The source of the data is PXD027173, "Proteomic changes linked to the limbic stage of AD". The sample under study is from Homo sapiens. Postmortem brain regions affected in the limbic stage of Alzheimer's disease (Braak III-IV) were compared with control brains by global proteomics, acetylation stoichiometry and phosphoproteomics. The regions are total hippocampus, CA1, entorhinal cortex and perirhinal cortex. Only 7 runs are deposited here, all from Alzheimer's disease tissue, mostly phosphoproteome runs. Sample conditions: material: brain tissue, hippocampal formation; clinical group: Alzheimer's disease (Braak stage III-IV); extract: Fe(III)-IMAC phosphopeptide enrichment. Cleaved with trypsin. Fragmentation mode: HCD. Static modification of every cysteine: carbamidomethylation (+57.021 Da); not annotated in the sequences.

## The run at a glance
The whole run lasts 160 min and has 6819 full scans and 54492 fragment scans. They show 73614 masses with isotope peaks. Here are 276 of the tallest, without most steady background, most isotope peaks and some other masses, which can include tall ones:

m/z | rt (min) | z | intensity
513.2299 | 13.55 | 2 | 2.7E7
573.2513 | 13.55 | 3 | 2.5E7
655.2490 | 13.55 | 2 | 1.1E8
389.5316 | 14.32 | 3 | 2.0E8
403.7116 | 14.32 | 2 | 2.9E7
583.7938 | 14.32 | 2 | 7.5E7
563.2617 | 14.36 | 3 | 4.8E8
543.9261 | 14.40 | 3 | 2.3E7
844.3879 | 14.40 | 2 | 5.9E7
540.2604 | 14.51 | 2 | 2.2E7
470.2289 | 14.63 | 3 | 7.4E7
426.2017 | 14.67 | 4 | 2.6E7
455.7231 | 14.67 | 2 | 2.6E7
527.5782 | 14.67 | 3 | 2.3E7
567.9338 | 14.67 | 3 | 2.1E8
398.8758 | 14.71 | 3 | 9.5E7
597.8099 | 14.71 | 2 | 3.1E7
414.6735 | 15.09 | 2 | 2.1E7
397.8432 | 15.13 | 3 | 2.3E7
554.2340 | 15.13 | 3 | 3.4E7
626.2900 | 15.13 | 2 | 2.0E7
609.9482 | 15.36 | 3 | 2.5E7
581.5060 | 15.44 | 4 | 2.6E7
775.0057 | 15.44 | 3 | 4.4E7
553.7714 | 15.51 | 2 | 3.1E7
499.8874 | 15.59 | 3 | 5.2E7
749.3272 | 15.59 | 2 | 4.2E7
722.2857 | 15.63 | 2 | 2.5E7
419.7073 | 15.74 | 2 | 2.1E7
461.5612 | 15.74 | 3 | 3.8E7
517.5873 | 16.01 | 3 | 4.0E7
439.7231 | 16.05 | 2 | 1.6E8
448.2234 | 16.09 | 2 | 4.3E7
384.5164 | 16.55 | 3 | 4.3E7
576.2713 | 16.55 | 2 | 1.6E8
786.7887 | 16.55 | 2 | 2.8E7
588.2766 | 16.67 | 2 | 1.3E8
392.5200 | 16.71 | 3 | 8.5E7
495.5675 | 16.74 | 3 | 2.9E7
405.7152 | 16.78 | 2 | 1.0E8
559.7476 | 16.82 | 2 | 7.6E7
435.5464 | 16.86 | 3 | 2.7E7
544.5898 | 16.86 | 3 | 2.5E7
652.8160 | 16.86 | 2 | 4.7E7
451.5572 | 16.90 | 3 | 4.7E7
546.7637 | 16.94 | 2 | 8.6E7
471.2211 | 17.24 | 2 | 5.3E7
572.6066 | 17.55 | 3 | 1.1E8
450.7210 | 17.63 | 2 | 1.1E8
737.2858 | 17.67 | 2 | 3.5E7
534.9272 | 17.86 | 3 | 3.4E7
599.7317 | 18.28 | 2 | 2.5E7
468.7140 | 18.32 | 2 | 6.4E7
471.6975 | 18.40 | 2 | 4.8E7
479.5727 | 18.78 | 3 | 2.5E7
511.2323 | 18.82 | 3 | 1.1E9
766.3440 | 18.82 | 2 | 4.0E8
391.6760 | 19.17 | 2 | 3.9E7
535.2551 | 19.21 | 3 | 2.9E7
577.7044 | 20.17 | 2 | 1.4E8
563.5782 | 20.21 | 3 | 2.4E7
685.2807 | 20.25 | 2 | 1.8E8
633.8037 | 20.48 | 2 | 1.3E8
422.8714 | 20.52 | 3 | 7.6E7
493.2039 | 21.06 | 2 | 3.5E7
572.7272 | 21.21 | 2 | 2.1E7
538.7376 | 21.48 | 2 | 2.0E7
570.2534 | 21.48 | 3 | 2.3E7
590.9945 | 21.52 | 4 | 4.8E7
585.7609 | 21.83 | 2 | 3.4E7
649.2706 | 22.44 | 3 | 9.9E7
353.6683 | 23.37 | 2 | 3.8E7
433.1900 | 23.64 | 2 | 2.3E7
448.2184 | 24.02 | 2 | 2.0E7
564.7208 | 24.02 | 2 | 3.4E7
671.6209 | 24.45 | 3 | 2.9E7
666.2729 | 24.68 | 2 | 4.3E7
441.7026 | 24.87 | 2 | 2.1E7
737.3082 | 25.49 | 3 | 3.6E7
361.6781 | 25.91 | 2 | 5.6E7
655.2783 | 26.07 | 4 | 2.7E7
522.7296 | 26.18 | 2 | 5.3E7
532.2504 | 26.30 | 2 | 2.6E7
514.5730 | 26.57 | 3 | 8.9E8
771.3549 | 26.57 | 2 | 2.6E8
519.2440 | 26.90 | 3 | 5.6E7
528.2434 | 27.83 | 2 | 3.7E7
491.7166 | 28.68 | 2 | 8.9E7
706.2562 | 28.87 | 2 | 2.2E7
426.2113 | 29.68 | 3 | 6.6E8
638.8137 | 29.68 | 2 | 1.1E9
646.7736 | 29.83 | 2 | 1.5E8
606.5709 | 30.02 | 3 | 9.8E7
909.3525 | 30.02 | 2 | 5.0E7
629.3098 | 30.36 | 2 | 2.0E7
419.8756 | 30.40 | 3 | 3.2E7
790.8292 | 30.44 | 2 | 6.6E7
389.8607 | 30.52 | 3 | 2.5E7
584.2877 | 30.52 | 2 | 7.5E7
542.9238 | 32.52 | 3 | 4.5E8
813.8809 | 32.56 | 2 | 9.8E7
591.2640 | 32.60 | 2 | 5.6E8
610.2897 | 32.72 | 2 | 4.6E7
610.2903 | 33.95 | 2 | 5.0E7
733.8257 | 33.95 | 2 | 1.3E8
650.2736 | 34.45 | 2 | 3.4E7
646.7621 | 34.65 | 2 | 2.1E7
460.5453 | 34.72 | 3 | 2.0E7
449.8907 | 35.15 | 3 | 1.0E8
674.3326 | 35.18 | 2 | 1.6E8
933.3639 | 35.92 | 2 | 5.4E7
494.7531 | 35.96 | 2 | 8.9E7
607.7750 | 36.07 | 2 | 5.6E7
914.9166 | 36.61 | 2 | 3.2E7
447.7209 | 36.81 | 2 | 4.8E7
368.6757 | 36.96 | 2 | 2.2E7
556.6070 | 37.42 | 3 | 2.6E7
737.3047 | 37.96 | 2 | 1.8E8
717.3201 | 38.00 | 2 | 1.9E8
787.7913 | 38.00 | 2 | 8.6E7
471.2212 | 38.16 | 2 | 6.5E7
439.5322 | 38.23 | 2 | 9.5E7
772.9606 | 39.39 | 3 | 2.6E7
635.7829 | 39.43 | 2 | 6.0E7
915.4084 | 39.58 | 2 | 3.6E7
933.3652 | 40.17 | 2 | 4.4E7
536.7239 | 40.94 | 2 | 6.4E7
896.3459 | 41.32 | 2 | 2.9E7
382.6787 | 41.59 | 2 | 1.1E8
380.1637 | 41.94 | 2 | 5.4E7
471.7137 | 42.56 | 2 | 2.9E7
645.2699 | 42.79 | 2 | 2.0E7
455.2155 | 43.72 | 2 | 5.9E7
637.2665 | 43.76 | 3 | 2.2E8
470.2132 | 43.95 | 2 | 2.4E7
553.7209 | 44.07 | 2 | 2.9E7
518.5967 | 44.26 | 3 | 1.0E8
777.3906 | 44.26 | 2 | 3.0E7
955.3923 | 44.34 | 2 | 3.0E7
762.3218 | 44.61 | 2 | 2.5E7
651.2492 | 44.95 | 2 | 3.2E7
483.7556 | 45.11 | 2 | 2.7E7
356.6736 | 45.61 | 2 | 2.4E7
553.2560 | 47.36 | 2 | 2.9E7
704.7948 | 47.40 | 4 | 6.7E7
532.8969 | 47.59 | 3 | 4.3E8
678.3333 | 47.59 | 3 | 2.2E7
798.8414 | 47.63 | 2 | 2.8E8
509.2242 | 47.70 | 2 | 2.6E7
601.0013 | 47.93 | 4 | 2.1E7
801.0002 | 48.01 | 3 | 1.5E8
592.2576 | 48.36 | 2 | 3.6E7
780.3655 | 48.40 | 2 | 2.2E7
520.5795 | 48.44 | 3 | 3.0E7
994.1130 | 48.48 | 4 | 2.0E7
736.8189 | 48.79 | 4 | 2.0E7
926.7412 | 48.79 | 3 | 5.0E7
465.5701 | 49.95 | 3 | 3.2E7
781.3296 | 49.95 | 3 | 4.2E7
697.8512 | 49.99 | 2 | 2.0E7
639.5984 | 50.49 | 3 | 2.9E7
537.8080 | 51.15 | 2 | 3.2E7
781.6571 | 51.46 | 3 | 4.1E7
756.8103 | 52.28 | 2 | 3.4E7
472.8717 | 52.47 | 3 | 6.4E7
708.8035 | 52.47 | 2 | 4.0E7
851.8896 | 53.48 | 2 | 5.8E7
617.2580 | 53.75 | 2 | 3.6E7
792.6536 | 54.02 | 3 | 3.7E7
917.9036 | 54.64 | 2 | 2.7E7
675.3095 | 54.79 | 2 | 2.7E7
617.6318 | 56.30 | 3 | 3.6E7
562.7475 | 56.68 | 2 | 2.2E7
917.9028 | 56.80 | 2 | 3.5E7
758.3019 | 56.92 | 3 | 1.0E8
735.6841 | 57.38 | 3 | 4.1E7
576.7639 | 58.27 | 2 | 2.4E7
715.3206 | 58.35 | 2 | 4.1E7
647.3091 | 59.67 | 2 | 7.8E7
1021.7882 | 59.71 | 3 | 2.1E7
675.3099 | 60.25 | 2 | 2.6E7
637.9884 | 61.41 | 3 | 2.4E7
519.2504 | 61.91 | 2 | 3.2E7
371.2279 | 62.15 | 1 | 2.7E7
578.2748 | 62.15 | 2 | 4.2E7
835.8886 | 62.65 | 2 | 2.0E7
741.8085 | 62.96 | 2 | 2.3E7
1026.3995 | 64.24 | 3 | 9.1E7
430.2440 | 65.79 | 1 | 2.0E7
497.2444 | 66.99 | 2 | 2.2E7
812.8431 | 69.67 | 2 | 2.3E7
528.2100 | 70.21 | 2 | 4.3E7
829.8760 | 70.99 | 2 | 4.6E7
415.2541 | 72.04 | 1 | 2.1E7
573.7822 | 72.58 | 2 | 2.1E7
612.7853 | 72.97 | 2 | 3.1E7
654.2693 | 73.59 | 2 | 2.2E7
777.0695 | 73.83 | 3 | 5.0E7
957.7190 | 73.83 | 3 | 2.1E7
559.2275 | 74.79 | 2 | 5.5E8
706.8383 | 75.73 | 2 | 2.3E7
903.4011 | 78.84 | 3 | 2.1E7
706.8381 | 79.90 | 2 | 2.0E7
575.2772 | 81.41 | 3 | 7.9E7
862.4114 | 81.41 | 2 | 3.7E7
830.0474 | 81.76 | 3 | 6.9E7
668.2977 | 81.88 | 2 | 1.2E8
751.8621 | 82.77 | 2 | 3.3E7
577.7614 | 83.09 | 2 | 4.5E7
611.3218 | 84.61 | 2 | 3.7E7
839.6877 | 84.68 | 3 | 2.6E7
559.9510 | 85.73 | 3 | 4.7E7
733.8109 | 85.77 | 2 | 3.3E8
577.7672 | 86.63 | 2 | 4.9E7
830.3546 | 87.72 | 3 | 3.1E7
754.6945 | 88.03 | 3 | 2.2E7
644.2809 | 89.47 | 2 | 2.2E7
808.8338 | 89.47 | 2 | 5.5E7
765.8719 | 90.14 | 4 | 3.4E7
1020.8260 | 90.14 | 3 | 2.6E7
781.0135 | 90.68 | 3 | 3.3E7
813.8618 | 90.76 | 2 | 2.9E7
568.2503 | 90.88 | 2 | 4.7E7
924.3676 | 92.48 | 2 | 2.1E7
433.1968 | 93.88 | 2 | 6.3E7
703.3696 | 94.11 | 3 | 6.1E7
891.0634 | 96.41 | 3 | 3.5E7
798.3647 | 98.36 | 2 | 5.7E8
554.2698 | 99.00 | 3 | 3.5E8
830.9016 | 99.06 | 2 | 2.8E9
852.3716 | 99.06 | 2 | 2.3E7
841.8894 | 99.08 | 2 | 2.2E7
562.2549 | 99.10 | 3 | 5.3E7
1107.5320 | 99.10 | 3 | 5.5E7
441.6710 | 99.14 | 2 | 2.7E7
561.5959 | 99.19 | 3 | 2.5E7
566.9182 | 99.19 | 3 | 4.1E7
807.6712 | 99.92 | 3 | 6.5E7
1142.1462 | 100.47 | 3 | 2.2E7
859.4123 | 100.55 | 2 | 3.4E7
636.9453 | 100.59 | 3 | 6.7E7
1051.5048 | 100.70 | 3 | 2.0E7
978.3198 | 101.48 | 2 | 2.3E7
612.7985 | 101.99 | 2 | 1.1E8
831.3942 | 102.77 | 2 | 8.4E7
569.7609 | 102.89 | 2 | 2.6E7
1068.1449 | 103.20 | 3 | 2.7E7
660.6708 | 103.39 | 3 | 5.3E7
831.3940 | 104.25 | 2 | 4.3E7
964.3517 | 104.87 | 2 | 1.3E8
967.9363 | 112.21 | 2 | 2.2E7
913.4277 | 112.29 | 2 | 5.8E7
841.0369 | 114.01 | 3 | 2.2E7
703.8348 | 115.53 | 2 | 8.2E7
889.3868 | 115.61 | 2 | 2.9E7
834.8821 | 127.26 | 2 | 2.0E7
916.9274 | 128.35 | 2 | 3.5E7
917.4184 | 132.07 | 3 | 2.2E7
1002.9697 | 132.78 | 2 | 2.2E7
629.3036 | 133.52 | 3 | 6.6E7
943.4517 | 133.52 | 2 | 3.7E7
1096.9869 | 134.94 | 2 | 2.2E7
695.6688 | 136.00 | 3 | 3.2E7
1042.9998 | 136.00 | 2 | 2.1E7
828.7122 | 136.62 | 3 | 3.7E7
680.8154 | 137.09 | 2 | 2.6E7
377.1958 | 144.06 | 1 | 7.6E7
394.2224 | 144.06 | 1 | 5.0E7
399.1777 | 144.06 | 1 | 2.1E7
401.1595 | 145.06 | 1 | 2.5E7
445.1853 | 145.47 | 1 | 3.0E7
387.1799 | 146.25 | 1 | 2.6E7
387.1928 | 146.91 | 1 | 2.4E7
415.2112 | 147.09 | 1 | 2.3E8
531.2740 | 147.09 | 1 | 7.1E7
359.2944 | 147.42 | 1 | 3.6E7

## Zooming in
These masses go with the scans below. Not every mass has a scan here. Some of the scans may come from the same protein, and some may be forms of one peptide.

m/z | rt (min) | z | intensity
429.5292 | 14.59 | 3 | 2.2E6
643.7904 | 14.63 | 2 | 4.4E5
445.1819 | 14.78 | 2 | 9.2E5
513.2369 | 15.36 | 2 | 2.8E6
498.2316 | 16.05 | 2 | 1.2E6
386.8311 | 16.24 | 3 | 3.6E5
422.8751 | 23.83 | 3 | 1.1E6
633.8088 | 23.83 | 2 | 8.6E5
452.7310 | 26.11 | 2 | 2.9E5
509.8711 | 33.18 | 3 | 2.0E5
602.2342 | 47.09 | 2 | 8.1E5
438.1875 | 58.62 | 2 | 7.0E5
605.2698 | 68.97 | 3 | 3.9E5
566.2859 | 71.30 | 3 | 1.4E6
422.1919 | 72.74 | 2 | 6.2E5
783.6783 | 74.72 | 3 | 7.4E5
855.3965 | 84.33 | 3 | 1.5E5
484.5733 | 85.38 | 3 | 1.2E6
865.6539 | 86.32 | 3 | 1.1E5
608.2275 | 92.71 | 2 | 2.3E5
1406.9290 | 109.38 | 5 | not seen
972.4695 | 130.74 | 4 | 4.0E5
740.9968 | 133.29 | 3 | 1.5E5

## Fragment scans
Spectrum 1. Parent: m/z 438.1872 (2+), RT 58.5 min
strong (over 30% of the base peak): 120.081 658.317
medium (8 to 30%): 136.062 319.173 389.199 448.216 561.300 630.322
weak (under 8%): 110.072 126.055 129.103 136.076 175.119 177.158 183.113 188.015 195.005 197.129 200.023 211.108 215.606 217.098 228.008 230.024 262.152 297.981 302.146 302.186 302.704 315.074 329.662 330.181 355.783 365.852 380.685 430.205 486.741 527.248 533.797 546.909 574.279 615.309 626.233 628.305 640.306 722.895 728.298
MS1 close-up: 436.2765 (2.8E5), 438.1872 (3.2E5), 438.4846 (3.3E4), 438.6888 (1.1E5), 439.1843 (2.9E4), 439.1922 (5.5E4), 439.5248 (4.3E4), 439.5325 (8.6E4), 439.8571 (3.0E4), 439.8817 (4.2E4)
Putative peptide: FS[+79.9663]LEGSR [99%]
Protein: Sodium channel protein type 2 subunit alpha (SCN2A, Q99250)
Fragment assignments: imm. F (120.081), y1+ (175.119), y4-H2O++ (215.606), b2-H3PO4+ (217.098), y2+ (262.152), y3-NH3+ (302.146), b2+ (315.074), y3+ (319.173), b3-H3PO4+ (330.181), precursor-H3PO4++ (389.199), y4-H2O+ (430.205), y4+ (448.216), y5+ (561.300), y6-H3PO4+ (630.322), y6+ (728.298)

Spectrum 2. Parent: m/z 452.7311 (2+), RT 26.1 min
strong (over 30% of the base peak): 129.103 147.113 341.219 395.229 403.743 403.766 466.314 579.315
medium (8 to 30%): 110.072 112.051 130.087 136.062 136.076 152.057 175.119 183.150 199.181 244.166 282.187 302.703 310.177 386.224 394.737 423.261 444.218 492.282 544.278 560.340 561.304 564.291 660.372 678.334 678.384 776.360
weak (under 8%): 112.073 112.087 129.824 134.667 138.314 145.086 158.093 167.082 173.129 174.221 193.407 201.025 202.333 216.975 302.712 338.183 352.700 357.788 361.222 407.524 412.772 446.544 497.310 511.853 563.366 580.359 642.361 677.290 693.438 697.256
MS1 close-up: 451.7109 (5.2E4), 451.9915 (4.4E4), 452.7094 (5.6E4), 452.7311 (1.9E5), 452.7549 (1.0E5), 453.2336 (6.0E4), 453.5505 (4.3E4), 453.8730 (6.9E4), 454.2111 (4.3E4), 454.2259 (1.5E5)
Putative peptide: KVSS[+79.9663]IYK [90%]; alternatively KVS[+79.9663]SIYK [10%]
Protein: Sodium channel protein type 2 subunit alpha (SCN2A, Q99250)
Fragment assignments, assuming the first: y1-H2O+ (129.103), y1-NH3+ (130.087), imm. Y (136.076), y1+ (147.113), y2+ (310.177), precursor-H3PO4++ (403.743), y3+ (423.261), precursor-NH3++ (444.218), y4-H3PO4+ (492.282), b5-H3PO4+ (497.310), y5-H3PO4+ (579.315), b6-H3PO4+ (660.372), y5+ (677.290), y6-H3PO4+ (678.384), y6+ (776.360)

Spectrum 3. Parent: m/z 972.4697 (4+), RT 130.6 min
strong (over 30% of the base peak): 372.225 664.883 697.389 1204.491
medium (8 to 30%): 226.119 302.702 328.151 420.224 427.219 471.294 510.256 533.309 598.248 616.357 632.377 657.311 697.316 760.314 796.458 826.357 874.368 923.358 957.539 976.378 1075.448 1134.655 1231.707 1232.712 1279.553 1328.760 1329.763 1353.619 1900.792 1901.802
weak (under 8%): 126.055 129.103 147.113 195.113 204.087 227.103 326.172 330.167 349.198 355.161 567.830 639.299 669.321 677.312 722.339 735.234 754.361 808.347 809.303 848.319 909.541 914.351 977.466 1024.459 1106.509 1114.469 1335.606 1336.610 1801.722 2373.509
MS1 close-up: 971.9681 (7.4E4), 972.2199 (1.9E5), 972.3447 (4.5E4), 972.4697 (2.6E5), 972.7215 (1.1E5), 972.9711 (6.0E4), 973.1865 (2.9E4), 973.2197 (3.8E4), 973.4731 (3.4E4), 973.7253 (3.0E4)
Putative peptide: S[+79.9663]HSLDDLQVEPGAEQDVPTEVTEPPPQIVPEVPQK at M+2 [55%]; alternatively SHS[+79.9663]LDDLQVEPGAEQDVPTEVTEPPPQIVPEVPQK at M+2 [40%]
Protein: SAM and SH3 domain-containing protein 1 (SASH1, O94885)
Fragment assignments, assuming the first: y1-H2O+ (129.103), y1+ (147.113), int PP (195.113), int PQ (226.119), int EP (227.103), int VEP (326.172), int PTE (328.151), int TEV (330.167), y6++ (349.198), int EPGA (355.161), y3+ (372.225), int PPPQ (420.224), int VPTE (427.219), y4+ (471.294), int PPPQI (533.309), y10++ (567.830), int PGAEQD (598.248), y11++ (616.357), int PPPQIV (632.377), int PTEVTE (657.311), y12++ (664.883), y6+ (697.389), b6+ (735.234), y7+ (796.458), b7+ (848.319), y8+ (909.541), b8+ (976.378), b9-H3PO4+ (977.466), b9+ (1075.448), b10-H3PO4+ (1106.509), b20++ (1114.469), y10+ (1134.655), b10+ (1204.491), y11+ (1231.707), y11+ M+1 (1232.712), y12+ (1328.760), y12+ M+1 (1329.763), b16+ (1801.722), b17+ (1900.792), b17+ M+1 (1901.802)

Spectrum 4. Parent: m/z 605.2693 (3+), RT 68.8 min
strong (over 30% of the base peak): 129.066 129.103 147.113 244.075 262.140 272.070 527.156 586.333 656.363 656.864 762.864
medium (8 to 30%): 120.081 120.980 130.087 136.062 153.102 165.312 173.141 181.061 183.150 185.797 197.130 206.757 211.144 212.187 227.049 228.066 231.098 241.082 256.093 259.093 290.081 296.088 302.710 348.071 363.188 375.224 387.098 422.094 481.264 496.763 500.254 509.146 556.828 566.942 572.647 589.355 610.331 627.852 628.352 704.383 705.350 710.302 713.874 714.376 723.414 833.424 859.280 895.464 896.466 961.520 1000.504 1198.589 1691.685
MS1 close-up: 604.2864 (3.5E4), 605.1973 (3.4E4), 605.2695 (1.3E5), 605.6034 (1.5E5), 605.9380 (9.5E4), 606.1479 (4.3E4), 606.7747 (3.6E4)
Putative peptide: ECDGT[+79.9663]PIKEDTLIDK [99%]
Protein: Sodium channel protein type 2 subunit alpha (SCN2A, Q99250)
Fragment assignments: y1-H2O+ (129.103), y1-NH3+ (130.087), y1+ (147.113), y2+ (262.140), b2-H2O+ (272.070), b2+ (290.081), y3+ (375.224), b3-H2O+ (387.098), y8++ (481.264), y10++ (586.333), y5+ (589.355), y11-H3PO4++ (627.852), y12-H3PO4++ (656.363), y12-H3PO4++ M+1 (656.864), y6+ (704.383), y12++ (705.350), y13-H3PO4++ (713.874), y13-H3PO4++ M+1 (714.376), y13++ (762.864), y7+ (833.424), y8+ (961.520)

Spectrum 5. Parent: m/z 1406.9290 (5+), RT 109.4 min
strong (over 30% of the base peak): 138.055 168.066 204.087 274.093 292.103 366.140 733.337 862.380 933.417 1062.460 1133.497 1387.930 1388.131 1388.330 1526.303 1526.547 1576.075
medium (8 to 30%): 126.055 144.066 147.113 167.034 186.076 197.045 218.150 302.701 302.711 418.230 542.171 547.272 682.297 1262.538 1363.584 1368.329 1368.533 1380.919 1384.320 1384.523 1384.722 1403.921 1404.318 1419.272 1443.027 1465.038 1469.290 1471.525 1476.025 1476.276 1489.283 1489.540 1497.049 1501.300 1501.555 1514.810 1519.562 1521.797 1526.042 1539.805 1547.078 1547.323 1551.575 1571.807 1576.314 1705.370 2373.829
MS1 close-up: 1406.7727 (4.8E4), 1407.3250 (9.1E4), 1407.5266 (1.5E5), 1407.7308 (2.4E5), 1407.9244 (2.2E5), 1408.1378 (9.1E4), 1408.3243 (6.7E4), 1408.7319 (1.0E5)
Putative peptide: no confident match

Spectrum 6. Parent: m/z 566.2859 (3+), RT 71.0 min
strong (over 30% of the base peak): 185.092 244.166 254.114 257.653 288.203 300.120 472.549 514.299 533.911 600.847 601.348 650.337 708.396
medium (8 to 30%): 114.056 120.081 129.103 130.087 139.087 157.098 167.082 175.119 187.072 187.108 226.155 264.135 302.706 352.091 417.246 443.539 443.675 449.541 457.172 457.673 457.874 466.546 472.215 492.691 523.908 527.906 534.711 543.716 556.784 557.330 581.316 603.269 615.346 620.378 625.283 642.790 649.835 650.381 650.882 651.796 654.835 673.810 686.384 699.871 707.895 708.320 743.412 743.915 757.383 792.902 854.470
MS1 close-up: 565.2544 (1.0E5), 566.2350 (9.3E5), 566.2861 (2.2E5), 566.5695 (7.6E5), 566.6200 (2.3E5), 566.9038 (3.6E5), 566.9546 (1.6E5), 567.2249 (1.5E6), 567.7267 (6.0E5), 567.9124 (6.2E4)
Putative peptide: [+42.0106]-AADVSVTHRPPLS[+79.9663]PK [99%]
Protein: Ribonucleoprotein PTB-binding 1 (RAVER1, Q8IY67)
Fragment assignments: b1+ (114.056), y1-H2O+ (129.103), y1-NH3+ (130.087), a2+ (157.098), b2-H2O+ (167.082), b2+ (185.092), y2-H2O+ (226.155), y2+ (244.166), y4-NH3++ (254.114), b3+ (300.120), y9++ (556.784), y10-H3PO4++ (557.330), y11-H3PO4++ (600.847), y11-H3PO4++ M+1 (601.348), y6-H3PO4+ (620.378), y11++ (649.835), y12-H3PO4++ (650.381), y12-H3PO4++ M+1 (650.882), y13-H3PO4++ (707.895), y13-H3PO4++ M+1 (708.396), y14-H3PO4++ (743.412), y14-H3PO4++ M+1 (743.915)

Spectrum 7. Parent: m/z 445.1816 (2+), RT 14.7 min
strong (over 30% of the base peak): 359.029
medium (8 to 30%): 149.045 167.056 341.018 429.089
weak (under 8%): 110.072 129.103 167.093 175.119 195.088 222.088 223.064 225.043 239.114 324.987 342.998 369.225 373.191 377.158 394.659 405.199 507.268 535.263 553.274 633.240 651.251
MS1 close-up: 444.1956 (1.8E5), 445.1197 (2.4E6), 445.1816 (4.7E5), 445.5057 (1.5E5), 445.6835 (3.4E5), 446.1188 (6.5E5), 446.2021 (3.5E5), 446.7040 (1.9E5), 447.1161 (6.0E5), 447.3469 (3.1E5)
Putative peptide: no reliable match

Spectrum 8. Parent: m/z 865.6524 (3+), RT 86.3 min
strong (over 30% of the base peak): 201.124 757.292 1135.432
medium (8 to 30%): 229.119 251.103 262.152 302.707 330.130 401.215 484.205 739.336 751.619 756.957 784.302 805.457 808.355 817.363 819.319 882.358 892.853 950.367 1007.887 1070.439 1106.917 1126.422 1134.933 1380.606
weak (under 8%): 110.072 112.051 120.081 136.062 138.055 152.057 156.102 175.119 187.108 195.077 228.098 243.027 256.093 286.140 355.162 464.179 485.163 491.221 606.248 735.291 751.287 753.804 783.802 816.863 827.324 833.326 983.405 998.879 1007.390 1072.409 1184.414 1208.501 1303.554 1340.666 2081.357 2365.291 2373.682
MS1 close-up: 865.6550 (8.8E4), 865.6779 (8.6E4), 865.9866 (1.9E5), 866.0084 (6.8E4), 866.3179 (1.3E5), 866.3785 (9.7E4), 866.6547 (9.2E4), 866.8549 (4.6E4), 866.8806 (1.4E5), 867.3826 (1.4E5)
Putative peptide: DIGS[+79.9663]ENDFADDEHSTFEDNDSR [99%]
Protein: Sodium channel protein type 2 subunit alpha (SCN2A, Q99250)
Fragment assignments: imm. H (110.072), imm. F (120.081), y1+ (175.119), a2+ (201.124), b2+ (229.119), y2+ (262.152), b3+ (286.140), b4-H3PO4+ (355.162), b5-H3PO4+ (484.205), y4+ (491.221), y5+ (606.248), y6+ (735.291), y13++ (783.802), y13++ M+1 (784.302), y14++ (819.319), y7+ (882.358), y15++ (892.853), y16++ (950.367), y8+ (983.405), y17-NH3++ (998.879), y17++ (1007.390), y9+ (1070.439), y20-H3PO4++ (1134.933)

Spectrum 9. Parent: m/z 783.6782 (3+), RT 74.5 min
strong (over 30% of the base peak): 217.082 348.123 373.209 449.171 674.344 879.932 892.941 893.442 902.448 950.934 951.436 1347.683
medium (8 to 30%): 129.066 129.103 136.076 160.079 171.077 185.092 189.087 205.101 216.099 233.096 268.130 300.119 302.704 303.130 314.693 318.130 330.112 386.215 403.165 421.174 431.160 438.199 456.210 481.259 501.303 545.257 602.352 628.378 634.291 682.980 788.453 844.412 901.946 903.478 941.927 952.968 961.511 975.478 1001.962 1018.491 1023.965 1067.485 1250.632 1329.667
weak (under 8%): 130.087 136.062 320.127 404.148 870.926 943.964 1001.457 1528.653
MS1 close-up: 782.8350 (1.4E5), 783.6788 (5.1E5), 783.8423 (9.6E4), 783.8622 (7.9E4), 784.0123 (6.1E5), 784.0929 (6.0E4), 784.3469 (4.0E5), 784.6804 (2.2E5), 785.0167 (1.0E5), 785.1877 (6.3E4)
Putative peptide: TDMTPSTTS[+79.9663]PPSYDSVTKPEK [75%]; alternatively TDMTPST[+79.9663]TSPPSYDSVTKPEK [10%]; alternatively TDMTPS[+79.9663]TTSPPSYDSVTKPEK [10%]
Protein: Sodium channel protein type 2 subunit alpha (SCN2A, Q99250)
Fragment assignments, assuming the first: y1-H2O+ (129.103), y1-NH3+ (130.087), imm. Y (136.076), int PS (185.092), a2+ (189.087), int MT-CO (205.101), b2+ (217.082), int MT (233.096), a3+ (320.127), b3-H2O+ (330.112), b3+ (348.123), y3+ (373.209), y7-NH3++ (386.215), a4+ (421.174), b4-H2O+ (431.160), b4+ (449.171), y4+ (501.303), y5+ (602.352), y12++ (674.344), y7+ (788.453), y17-H3PO4++ (901.946), y17-H3PO4++ M+1 (902.448), y8+ (903.478), y17-H2O++ (941.927), y17++ (950.934), y17++ M+1 (951.436), y18++ (1001.457), y18++ M+1 (1001.962), y11+ (1250.632), y12-H2O+ (1329.667), y12+ (1347.683)

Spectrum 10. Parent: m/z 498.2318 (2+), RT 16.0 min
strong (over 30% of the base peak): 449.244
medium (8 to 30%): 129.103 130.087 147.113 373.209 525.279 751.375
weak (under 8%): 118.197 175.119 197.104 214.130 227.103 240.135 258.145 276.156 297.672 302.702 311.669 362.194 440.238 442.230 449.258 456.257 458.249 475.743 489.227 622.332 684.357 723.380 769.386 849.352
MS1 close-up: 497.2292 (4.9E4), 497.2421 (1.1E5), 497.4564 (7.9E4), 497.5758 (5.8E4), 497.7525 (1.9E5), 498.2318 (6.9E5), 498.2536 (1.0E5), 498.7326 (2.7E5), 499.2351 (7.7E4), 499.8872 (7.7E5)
Putative peptide: GRIES[+79.9663]PEK [99%]
Protein: SLIT-ROBO Rho GTPase-activating protein 3 (SRGAP3, O43295)
Fragment assignments: y1-H2O+ (129.103), y1-NH3+ (130.087), y1+ (147.113), b2-NH3+ (197.104), b2+ (214.130), int PE (227.103), y2-H2O+ (258.145), y2+ (276.156), b6-H3PO4++ (311.669), y3+ (373.209), y4-H3PO4+ (442.230), precursor-H3PO4++ (449.244), b4+ (456.257), precursor-H2O++ (489.227), b5-H3PO4+ (525.279), b6-H3PO4+ (622.332), y6-H3PO4+ (684.357), b7-H3PO4+ (751.375), b7+ (849.352)

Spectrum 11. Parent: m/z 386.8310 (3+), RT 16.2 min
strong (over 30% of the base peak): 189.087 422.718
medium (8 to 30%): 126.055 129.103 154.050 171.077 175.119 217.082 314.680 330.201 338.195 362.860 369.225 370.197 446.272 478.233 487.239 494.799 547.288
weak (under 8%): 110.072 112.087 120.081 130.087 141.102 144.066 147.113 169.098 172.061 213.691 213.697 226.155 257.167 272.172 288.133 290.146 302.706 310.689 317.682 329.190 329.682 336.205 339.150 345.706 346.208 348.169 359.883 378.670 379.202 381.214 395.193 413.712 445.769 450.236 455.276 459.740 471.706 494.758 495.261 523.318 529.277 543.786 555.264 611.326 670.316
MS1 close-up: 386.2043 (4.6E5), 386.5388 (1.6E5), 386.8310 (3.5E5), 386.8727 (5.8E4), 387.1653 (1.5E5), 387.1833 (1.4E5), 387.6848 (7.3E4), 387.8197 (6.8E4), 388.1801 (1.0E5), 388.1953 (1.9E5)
Putative peptide: SESEDS[+79.9663]IRR [99%]
Protein: Sodium channel protein type 2 subunit alpha (SCN2A, Q99250) (or a close relative)
Fragment assignments: imm. R-NH3 (112.087), y1+ (175.119), a2+ (189.087), b2+ (217.082), y4-H3PO4++ (257.167), y5-H3PO4++ (314.680), y6-H3PO4++ (379.202), y7-H3PO4++ (422.718), y7++ (471.706), y8-H3PO4++ (487.239)

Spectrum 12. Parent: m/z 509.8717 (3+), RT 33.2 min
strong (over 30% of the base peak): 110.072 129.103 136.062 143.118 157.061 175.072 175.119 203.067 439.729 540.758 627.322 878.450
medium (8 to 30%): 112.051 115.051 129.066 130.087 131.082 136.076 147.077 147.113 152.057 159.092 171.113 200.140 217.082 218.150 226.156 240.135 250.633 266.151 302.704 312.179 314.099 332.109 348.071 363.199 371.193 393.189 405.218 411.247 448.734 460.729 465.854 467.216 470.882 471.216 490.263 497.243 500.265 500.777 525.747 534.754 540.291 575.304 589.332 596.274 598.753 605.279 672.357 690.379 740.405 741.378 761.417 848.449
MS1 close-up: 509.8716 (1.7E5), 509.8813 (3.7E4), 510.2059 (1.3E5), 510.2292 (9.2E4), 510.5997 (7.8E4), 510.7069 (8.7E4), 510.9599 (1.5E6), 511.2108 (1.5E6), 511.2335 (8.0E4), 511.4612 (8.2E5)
Putative peptide: SDESDSS[+79.9663]LSEVHR [80%]; alternatively SDESDS[+79.9663]SLSEVHR [15%]
Protein: Kinesin-like protein KIF21A (KIF21A, Q7Z4S6)
Fragment assignments, assuming the first: imm. H (110.072), a2+ (175.072), y1+ (175.119), b2+ (203.067), y2+ (312.179), b3-H2O+ (314.099), b3+ (332.109), y7-H3PO4++ (405.218), y3+ (411.247), y8-H3PO4++ (448.734), y4+ (540.291), y10++ (598.753), y5+ (627.322), y6+ (740.405)

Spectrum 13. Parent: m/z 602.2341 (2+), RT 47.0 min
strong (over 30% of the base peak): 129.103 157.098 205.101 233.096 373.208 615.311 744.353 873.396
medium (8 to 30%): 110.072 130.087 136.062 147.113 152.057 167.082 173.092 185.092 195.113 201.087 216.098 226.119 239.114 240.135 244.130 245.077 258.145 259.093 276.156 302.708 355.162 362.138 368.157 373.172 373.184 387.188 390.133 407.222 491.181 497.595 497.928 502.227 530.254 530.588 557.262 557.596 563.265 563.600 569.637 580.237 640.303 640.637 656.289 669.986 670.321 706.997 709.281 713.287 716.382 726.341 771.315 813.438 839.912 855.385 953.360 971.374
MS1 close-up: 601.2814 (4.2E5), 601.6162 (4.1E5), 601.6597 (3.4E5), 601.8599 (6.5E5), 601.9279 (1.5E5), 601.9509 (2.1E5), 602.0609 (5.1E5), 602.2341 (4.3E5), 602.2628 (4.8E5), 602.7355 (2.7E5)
Putative peptide: TMEELEES[+79.9663]R [99%]
Protein: Sodium channel protein type 2 subunit alpha (SCN2A, Q99250) (or a close relative)
Fragment assignments: a2+ (205.101), b2+ (233.096), b3+ (362.138), y3-H3PO4+ (373.184), int MEE (390.133), b4+ (491.181), y4-H3PO4+ (502.227), y5-H3PO4+ (615.311), y5+ (713.287), y6-H3PO4+ (744.353), y7-H3PO4+ (873.396), y7-H2O+ (953.360), y7+ (971.374)

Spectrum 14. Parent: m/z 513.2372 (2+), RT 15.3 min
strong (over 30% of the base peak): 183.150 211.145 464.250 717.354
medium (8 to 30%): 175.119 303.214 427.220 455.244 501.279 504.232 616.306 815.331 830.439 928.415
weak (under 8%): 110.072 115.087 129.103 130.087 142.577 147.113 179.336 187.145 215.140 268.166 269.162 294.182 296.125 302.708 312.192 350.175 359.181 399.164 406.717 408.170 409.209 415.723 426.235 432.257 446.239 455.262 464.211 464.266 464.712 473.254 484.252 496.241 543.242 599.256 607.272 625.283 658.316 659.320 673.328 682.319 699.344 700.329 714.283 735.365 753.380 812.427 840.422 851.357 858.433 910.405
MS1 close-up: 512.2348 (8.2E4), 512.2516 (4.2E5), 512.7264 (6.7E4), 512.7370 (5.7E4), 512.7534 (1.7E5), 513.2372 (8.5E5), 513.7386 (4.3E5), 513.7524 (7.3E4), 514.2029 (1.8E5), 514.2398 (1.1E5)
Putative peptide: PLTDS[+79.9663]EKR [99%]
Protein: Glycogen phosphorylase, brain form (PYGB, P11216)
Fragment assignments: y1+ (175.119), a2+ (183.150), int LT-CO (187.145), b2+ (211.145), int LT (215.140), b3-H2O+ (294.182), y2+ (303.214), b3+ (312.192), y6-H3PO4++ (359.181), y6-H2O++ (399.164), y6++ (408.170), b4-H2O+ (409.209), y7-H3PO4++ (415.723), b4+ (427.220), y3+ (432.257), precursor-H3PO4++ (464.250), y7++ (464.712), b5-H3PO4+ (496.241), y4-H3PO4+ (501.279), precursor-H2O++ (504.232), y4+ (599.256), y5-H3PO4+ (616.306), b6-H3PO4+ (625.283), y5+ (714.283), y6-H3PO4+ (717.354), b7-H3PO4+ (753.380), y6+ (815.331), y7-H3PO4+ (830.439), b7+ (851.357), y7-H2O+ (910.405), y7+ (928.415)

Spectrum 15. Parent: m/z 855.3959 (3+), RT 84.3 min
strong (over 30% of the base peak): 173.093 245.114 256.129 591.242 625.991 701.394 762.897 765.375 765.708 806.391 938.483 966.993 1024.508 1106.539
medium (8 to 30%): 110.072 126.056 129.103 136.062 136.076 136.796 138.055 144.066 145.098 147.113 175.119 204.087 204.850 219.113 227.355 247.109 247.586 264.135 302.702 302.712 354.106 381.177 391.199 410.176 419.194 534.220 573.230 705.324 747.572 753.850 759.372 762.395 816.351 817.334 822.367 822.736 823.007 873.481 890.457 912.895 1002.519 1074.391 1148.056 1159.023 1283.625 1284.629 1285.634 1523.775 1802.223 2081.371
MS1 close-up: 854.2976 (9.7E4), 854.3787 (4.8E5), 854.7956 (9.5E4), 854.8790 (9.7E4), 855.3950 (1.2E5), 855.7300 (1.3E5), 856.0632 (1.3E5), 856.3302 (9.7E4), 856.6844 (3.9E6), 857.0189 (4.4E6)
Putative peptide: TAT[+79.9663]YN[+0.9840]GPPASPSLSHEATPLSQTR [90%]
Protein: MAP/microtubule affinity-regulating kinase 3 (MARK3, P27448)
Fragment assignments: imm. H (110.072), imm. Y (136.076), a2+ (145.098), b2+ (173.093), y1+ (175.119), b3-H3PO4+ (256.129), b3+ (354.106), b4-H3PO4+ (419.194), b5-H3PO4+ (534.220), b6-H3PO4+ (591.242), y6+ (701.394), y14++ (762.395), y14++ M+1 (762.897), precursor-H3PO4+++ (822.736), y8+ (873.481), y18++ (938.483), y19++ (966.993), y9+ (1002.519), y20++ (1024.508), y14+ (1523.775)

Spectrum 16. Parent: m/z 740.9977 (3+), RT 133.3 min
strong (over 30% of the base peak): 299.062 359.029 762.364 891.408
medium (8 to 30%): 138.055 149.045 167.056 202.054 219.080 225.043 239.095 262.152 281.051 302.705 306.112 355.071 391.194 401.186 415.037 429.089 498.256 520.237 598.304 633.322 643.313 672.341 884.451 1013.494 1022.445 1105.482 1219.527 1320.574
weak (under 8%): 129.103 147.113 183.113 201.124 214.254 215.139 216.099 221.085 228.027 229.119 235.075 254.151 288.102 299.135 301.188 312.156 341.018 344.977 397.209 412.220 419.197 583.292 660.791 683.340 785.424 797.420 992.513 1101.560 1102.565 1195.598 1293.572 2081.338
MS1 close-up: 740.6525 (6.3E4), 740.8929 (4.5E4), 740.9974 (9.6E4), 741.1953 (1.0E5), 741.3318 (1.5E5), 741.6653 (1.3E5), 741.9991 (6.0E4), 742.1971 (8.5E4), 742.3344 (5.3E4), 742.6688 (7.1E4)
Putative peptide: AM[+15.9949]SIASILTNT[+79.9663]MEELEESR [90%]
Protein: Sodium channel protein type 2 subunit alpha (SCN2A, Q99250)
Fragment assignments: b2+ (219.080), y2+ (262.152), b3-H2O+ (288.102), b3+ (306.112), y3+ (391.194), b4-H2O+ (401.186), b4+ (419.197), y4+ (520.237), y5+ (633.322), y11-H3PO4++ (660.791), b7-H2O+ (672.341), y6+ (762.364), b8-H2O+ (785.424), y7+ (891.408), y8+ (1022.445), b11-H3PO4+ (1101.560), b11-H3PO4+ M+1 (1102.565), y9-H3PO4+ (1105.482), y10-H3PO4+ (1219.527), y11-H3PO4+ (1320.574)

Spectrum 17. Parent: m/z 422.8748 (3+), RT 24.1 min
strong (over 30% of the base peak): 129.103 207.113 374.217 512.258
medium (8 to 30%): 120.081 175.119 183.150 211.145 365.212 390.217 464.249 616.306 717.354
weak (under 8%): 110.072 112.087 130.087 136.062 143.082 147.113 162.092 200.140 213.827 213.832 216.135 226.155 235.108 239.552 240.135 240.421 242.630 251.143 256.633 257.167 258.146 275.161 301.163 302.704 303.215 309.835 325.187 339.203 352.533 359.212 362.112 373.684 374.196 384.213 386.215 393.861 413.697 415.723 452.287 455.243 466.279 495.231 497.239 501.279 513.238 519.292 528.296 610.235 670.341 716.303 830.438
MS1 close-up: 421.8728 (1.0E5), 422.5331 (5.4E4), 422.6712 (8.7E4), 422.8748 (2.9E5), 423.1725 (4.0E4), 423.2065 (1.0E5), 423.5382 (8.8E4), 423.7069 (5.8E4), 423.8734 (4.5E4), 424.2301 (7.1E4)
Relative to scan 14, this peptide measures about 241.14 Da heavier. Recurring here: that scan's y1+ and y2+. Shifted by that mass: scan 14's b2+ to 452.287 (b4+ here).
Putative peptide: [+42.0106]-AKPLTDS[+79.9663]EKR [95%]
Protein: Glycogen phosphorylase, brain form (PYGB, P11216)
Fragment assignments: imm. R-NH3 (112.087), y1+ (175.119), y4-H3PO4++ (251.143), y2+ (303.215), b3+ (339.203), precursor-H3PO4+++ (390.217), y7-H3PO4++ (415.723), b4+ (452.287), y8-H3PO4++ (464.249), y4-H3PO4+ (501.279), y8++ (513.238), y9-H3PO4++ (528.296), y5-H3PO4+ (616.306), y6-H3PO4+ (717.354), y7-H3PO4+ (830.438)

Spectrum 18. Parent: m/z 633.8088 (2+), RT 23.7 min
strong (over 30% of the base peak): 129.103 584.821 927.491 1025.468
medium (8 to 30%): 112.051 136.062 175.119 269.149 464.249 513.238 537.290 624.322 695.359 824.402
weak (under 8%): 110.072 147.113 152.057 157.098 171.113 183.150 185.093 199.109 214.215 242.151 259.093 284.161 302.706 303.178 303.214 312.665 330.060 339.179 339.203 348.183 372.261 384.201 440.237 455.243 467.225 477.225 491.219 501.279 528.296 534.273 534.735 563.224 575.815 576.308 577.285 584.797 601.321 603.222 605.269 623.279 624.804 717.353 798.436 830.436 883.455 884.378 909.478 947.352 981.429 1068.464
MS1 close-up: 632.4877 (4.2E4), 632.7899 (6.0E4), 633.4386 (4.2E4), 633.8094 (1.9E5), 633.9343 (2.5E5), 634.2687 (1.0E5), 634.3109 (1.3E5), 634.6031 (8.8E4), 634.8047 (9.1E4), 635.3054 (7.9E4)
The same neutral mass as scan 17, at another charge and at about the same time. The peaks in common include that scan's b3+, y1+, y2+ and y8++.
Putative peptide: [+42.0106]-AKPLTDS[+79.9663]EKR [70%]; alternatively [+42.0106]-AKPLT[+79.9663]DSEKR [25%]
Protein: Glycogen phosphorylase, brain form (PYGB, P11216)
Fragment assignments, assuming the first: y1+ (175.119), b2+ (242.151), y2+ (303.214), b3+ (339.203), y8-H3PO4++ (464.249), y4-H3PO4+ (501.279), y8++ (513.238), y9-H3PO4++ (528.296), y9++ (577.285), precursor-H3PO4++ (584.821), precursor-H2O++ (624.804), y6-H3PO4+ (717.353), y7-H3PO4+ (830.436), y8-H3PO4+ (927.491), y8+ (1025.468)

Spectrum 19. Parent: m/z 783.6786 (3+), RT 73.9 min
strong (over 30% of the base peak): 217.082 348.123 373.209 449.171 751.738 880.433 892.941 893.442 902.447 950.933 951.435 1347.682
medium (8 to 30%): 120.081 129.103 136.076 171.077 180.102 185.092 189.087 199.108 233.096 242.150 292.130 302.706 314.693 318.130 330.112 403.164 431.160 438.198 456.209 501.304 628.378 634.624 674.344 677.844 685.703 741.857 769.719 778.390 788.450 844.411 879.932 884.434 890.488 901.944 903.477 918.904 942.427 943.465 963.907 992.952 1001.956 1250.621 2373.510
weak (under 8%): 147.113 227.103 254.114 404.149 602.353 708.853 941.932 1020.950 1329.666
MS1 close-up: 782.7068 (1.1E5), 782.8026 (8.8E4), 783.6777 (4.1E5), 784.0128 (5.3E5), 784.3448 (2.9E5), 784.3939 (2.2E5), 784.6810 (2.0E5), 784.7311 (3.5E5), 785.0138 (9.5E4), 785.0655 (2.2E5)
Putative peptide: TDMTPSTTS[+79.9663]PPSYDSVTKPEK [95%]
Protein: Sodium channel protein type 2 subunit alpha (SCN2A, Q99250)
Fragment assignments: y1-H2O+ (129.103), imm. Y (136.076), y1+ (147.113), int PS (185.092), a2+ (189.087), int TP (199.108), b2+ (217.082), int PE (227.103), int MT (233.096), y4-H2O++ (242.150), b3-H2O+ (330.112), b3+ (348.123), y3+ (373.209), b4-H2O+ (431.160), b4+ (449.171), y4+ (501.304), y5+ (602.353), y12++ (674.344), y13-H3PO4++ (708.853), y7+ (788.450), y17-H3PO4++ (901.944), y17-H3PO4++ M+1 (902.447), y8+ (903.477), y17-H2O++ (941.932), y17-NH3++ (942.427), y17++ (950.933), y17++ M+1 (951.435), y18-NH3++ (992.952), y11+ (1250.621), y12-H2O+ (1329.666), y12+ (1347.682)

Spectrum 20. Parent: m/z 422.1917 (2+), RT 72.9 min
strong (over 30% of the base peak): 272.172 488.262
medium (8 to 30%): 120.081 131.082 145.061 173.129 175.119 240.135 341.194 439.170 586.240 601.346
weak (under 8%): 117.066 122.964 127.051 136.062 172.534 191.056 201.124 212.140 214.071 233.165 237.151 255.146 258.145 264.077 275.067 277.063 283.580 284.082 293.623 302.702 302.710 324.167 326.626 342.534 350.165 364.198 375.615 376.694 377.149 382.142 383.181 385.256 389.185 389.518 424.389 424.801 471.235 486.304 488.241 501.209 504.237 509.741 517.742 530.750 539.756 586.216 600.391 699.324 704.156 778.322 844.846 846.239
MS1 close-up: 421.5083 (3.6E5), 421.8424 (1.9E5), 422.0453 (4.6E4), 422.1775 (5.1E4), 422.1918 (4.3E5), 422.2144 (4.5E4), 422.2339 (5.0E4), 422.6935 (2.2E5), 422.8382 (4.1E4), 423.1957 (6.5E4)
Putative peptide: GSLFS[+79.9663]PR [99%]
Protein: Sodium channel protein type 2 subunit alpha (SCN2A, Q99250) (or a close relative)
Fragment assignments: a2+ (117.066), imm. F (120.081), b2-H2O+ (127.051), b2+ (145.061), int SL-CO (173.129), y1+ (175.119), int SL (201.124), b3-H2O+ (240.135), y2-NH3+ (255.146), b3+ (258.145), y2+ (272.172), y4++ (293.623), y3-H3PO4+ (341.194), y5++ (350.165), y3+ (439.170), y4-H3PO4+ (488.262), y4+ (586.240), y5-H3PO4+ (601.346), y5+ (699.324)

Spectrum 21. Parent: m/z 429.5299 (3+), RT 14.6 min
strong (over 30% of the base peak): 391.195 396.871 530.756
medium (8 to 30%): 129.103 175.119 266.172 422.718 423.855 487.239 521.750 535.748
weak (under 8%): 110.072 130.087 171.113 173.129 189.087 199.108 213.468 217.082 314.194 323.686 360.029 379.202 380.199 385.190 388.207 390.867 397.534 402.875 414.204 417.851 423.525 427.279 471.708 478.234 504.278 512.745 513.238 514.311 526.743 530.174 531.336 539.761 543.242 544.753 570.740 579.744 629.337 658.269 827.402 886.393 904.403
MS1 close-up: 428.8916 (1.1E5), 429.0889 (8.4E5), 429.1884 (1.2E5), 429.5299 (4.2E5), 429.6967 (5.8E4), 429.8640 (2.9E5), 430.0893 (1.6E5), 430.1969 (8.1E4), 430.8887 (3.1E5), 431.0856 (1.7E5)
Putative peptide: KSES[+79.9663]EDSIRR [99%]
Protein: Sodium channel protein type 2 subunit alpha (SCN2A, Q99250) (or a close relative)
Fragment assignments: y1+ (175.119), int SE-CO (189.087), b2-NH3+ (199.108), int SE (217.082), y4++ (266.172), y2-NH3+ (314.194), y5++ (323.686), y6-H2O++ (379.202), y6++ (388.207), precursor-H3PO4+++ (396.871), y7-H3PO4++ (422.718), precursor-H2O+++ (423.525), precursor-NH3+++ (423.855), y3-NH3+ (427.279), y7++ (471.708), y8-H3PO4++ (487.239), y4-NH3+ (514.311), y9-H3PO4++ (530.756), y4+ (531.336), b5-H3PO4+ (543.242), y9-H2O++ (570.740), y9++ (579.744), y5-NH3+ (629.337), b6-H3PO4+ (658.269)

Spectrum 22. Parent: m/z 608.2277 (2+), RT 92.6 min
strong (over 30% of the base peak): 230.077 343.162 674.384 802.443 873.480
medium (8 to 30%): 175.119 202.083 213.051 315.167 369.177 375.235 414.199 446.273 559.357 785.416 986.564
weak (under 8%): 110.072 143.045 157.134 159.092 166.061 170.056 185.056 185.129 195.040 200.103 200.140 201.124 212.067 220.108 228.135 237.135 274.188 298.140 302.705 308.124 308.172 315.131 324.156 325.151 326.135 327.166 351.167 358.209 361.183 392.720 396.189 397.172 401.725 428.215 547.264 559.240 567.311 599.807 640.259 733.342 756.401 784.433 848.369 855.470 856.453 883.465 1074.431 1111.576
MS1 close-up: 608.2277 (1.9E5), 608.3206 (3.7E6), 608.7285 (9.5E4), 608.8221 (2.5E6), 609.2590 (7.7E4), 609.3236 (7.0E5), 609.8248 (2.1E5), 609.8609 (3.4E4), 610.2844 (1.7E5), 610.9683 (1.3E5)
Putative peptide: AS[+79.9663]EDWWEGR [90%]
Protein: SLIT-ROBO Rho GTPase-activating protein 3 (SRGAP3, O43295) (or a close relative)
Fragment assignments: imm. W (159.092), y1+ (175.119), y3+ (361.183), y4+ (547.264), precursor-H3PO4++ (559.240), y5+ (733.342), y6+ (848.369)
Probable second peptide in the scan: DNLAQDLATVR, charge 2, m/z 608.32; its peaks: b2+ (230.077), y2+ (274.188), b3+ (343.162), y3+ (375.235), b4+ (414.199), y4+ (446.273), y5+ (559.357), y6+ (674.384), y7+ (802.443), y8+ (873.480), y9+ (986.564)

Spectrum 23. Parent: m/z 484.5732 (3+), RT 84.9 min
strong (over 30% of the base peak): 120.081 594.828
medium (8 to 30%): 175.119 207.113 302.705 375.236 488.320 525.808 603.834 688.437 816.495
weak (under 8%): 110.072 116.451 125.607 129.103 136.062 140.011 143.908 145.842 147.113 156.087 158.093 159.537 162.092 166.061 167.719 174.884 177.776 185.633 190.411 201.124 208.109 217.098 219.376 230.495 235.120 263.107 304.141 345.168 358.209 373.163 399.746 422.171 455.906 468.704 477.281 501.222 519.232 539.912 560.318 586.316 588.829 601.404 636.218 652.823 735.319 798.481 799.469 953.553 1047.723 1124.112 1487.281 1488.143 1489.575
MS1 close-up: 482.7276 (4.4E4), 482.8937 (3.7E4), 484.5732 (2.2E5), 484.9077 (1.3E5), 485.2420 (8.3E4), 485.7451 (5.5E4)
Putative peptide: FSS[+79.9663]PHQSLLSIR [95%]
Protein: Sodium channel protein type 2 subunit alpha (SCN2A, Q99250)
Fragment assignments: imm. H (110.072), imm. F (120.081), y1-NH3+ (158.093), y1+ (175.119), int SL (201.124), a2+ (207.113), b2-H2O+ (217.098), int PH (235.120), y3-NH3+ (358.209), y3+ (375.236), y7-H2O++ (399.746), y8++ (477.281), y4+ (488.320), y9++ (525.808), y10-H3PO4++ (560.318), y5+ (601.404), y11-H3PO4++ (603.834), b5+ (636.218), y11++ (652.823), y6+ (688.437), y7-H2O+ (798.481), y7-NH3+ (799.469), y7+ (816.495), y8+ (953.553)

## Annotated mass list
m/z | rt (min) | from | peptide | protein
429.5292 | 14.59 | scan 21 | KSES[+79.9663]EDSIRR | SCN2A (or a close relative)
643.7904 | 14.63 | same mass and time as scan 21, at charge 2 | KSES[+79.9663]EDSIRR | SCN2A (or a close relative)
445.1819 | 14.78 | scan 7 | unknown | -
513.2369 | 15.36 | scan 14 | PLTDS[+79.9663]EKR | PYGB
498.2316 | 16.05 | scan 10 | GRIES[+79.9663]PEK | SRGAP3
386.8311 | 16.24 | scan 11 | SESEDS[+79.9663]IRR | SCN2A (or a close relative)
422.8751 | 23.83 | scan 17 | [+42.0106]-AKPLTDS[+79.9663]EKR | PYGB
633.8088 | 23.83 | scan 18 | [+42.0106]-AKPLTDS[+79.9663]EKR (site uncertain) | PYGB
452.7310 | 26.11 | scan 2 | KVSS[+79.9663]IYK (site uncertain) | SCN2A
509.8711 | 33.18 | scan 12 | SDESDSS[+79.9663]LSEVHR (site uncertain) | KIF21A
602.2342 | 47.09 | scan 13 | TMEELEES[+79.9663]R | SCN2A (or a close relative)
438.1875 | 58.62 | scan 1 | FS[+79.9663]LEGSR | SCN2A
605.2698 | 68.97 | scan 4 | ECDGT[+79.9663]PIKEDTLIDK | SCN2A
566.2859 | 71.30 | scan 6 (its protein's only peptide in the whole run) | [+42.0106]-AADVSVTHRPPLS[+79.9663]PK | RAVER1 (rests on one peptide)
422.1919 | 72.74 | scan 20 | GSLFS[+79.9663]PR | SCN2A (or a close relative)
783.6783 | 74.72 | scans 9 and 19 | TDMTPSTTS[+79.9663]PPSYDSVTKPEK | SCN2A
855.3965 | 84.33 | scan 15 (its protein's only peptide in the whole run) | TAT[+79.9663]YN[+0.9840]GPPASPSLSHEATPLSQTR | MARK3 (rests on one peptide)
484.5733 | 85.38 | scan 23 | FSS[+79.9663]PHQSLLSIR | SCN2A
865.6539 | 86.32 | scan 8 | DIGS[+79.9663]ENDFADDEHSTFEDNDSR | SCN2A
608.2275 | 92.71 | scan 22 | AS[+79.9663]EDWWEGR | SRGAP3 (or a close relative)
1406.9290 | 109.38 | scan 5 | unknown | -
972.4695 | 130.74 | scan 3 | S[+79.9663]HSLDDLQVEPGAEQDVPTEVTEPPPQIVPEVPQK at M+2 (site uncertain) | SASH1
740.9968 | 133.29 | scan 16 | AM[+15.9949]SIASILTNT[+79.9663]MEELEESR | SCN2A

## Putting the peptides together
- Scans 1, 2, 4, 8, 9, 11, 13, 16, 19, 20, 21 and 23: 11 peptides of Sodium channel protein type 2 subunit alpha (SCN2A, Q99250). These scans cover residues 525-534, 539-545, 552-570, 586-607, 704-722, 1927-1933, 1939-1953 and 1963-1983 of its 2005 residues. 4 of the peptides could also come from a close relative.
- Scans 10 and 22: 2 peptides of SLIT-ROBO Rho GTPase-activating protein 3 (SRGAP3, O43295). These scans cover residues 777-785 and 904-911 of its 1099 residues. 1 of the peptides could also come from a close relative.
- Scans 14, 17 and 18: 2 peptides of Glycogen phosphorylase, brain form (PYGB, P11216). These scans cover residues 2-11 of its 843 residues.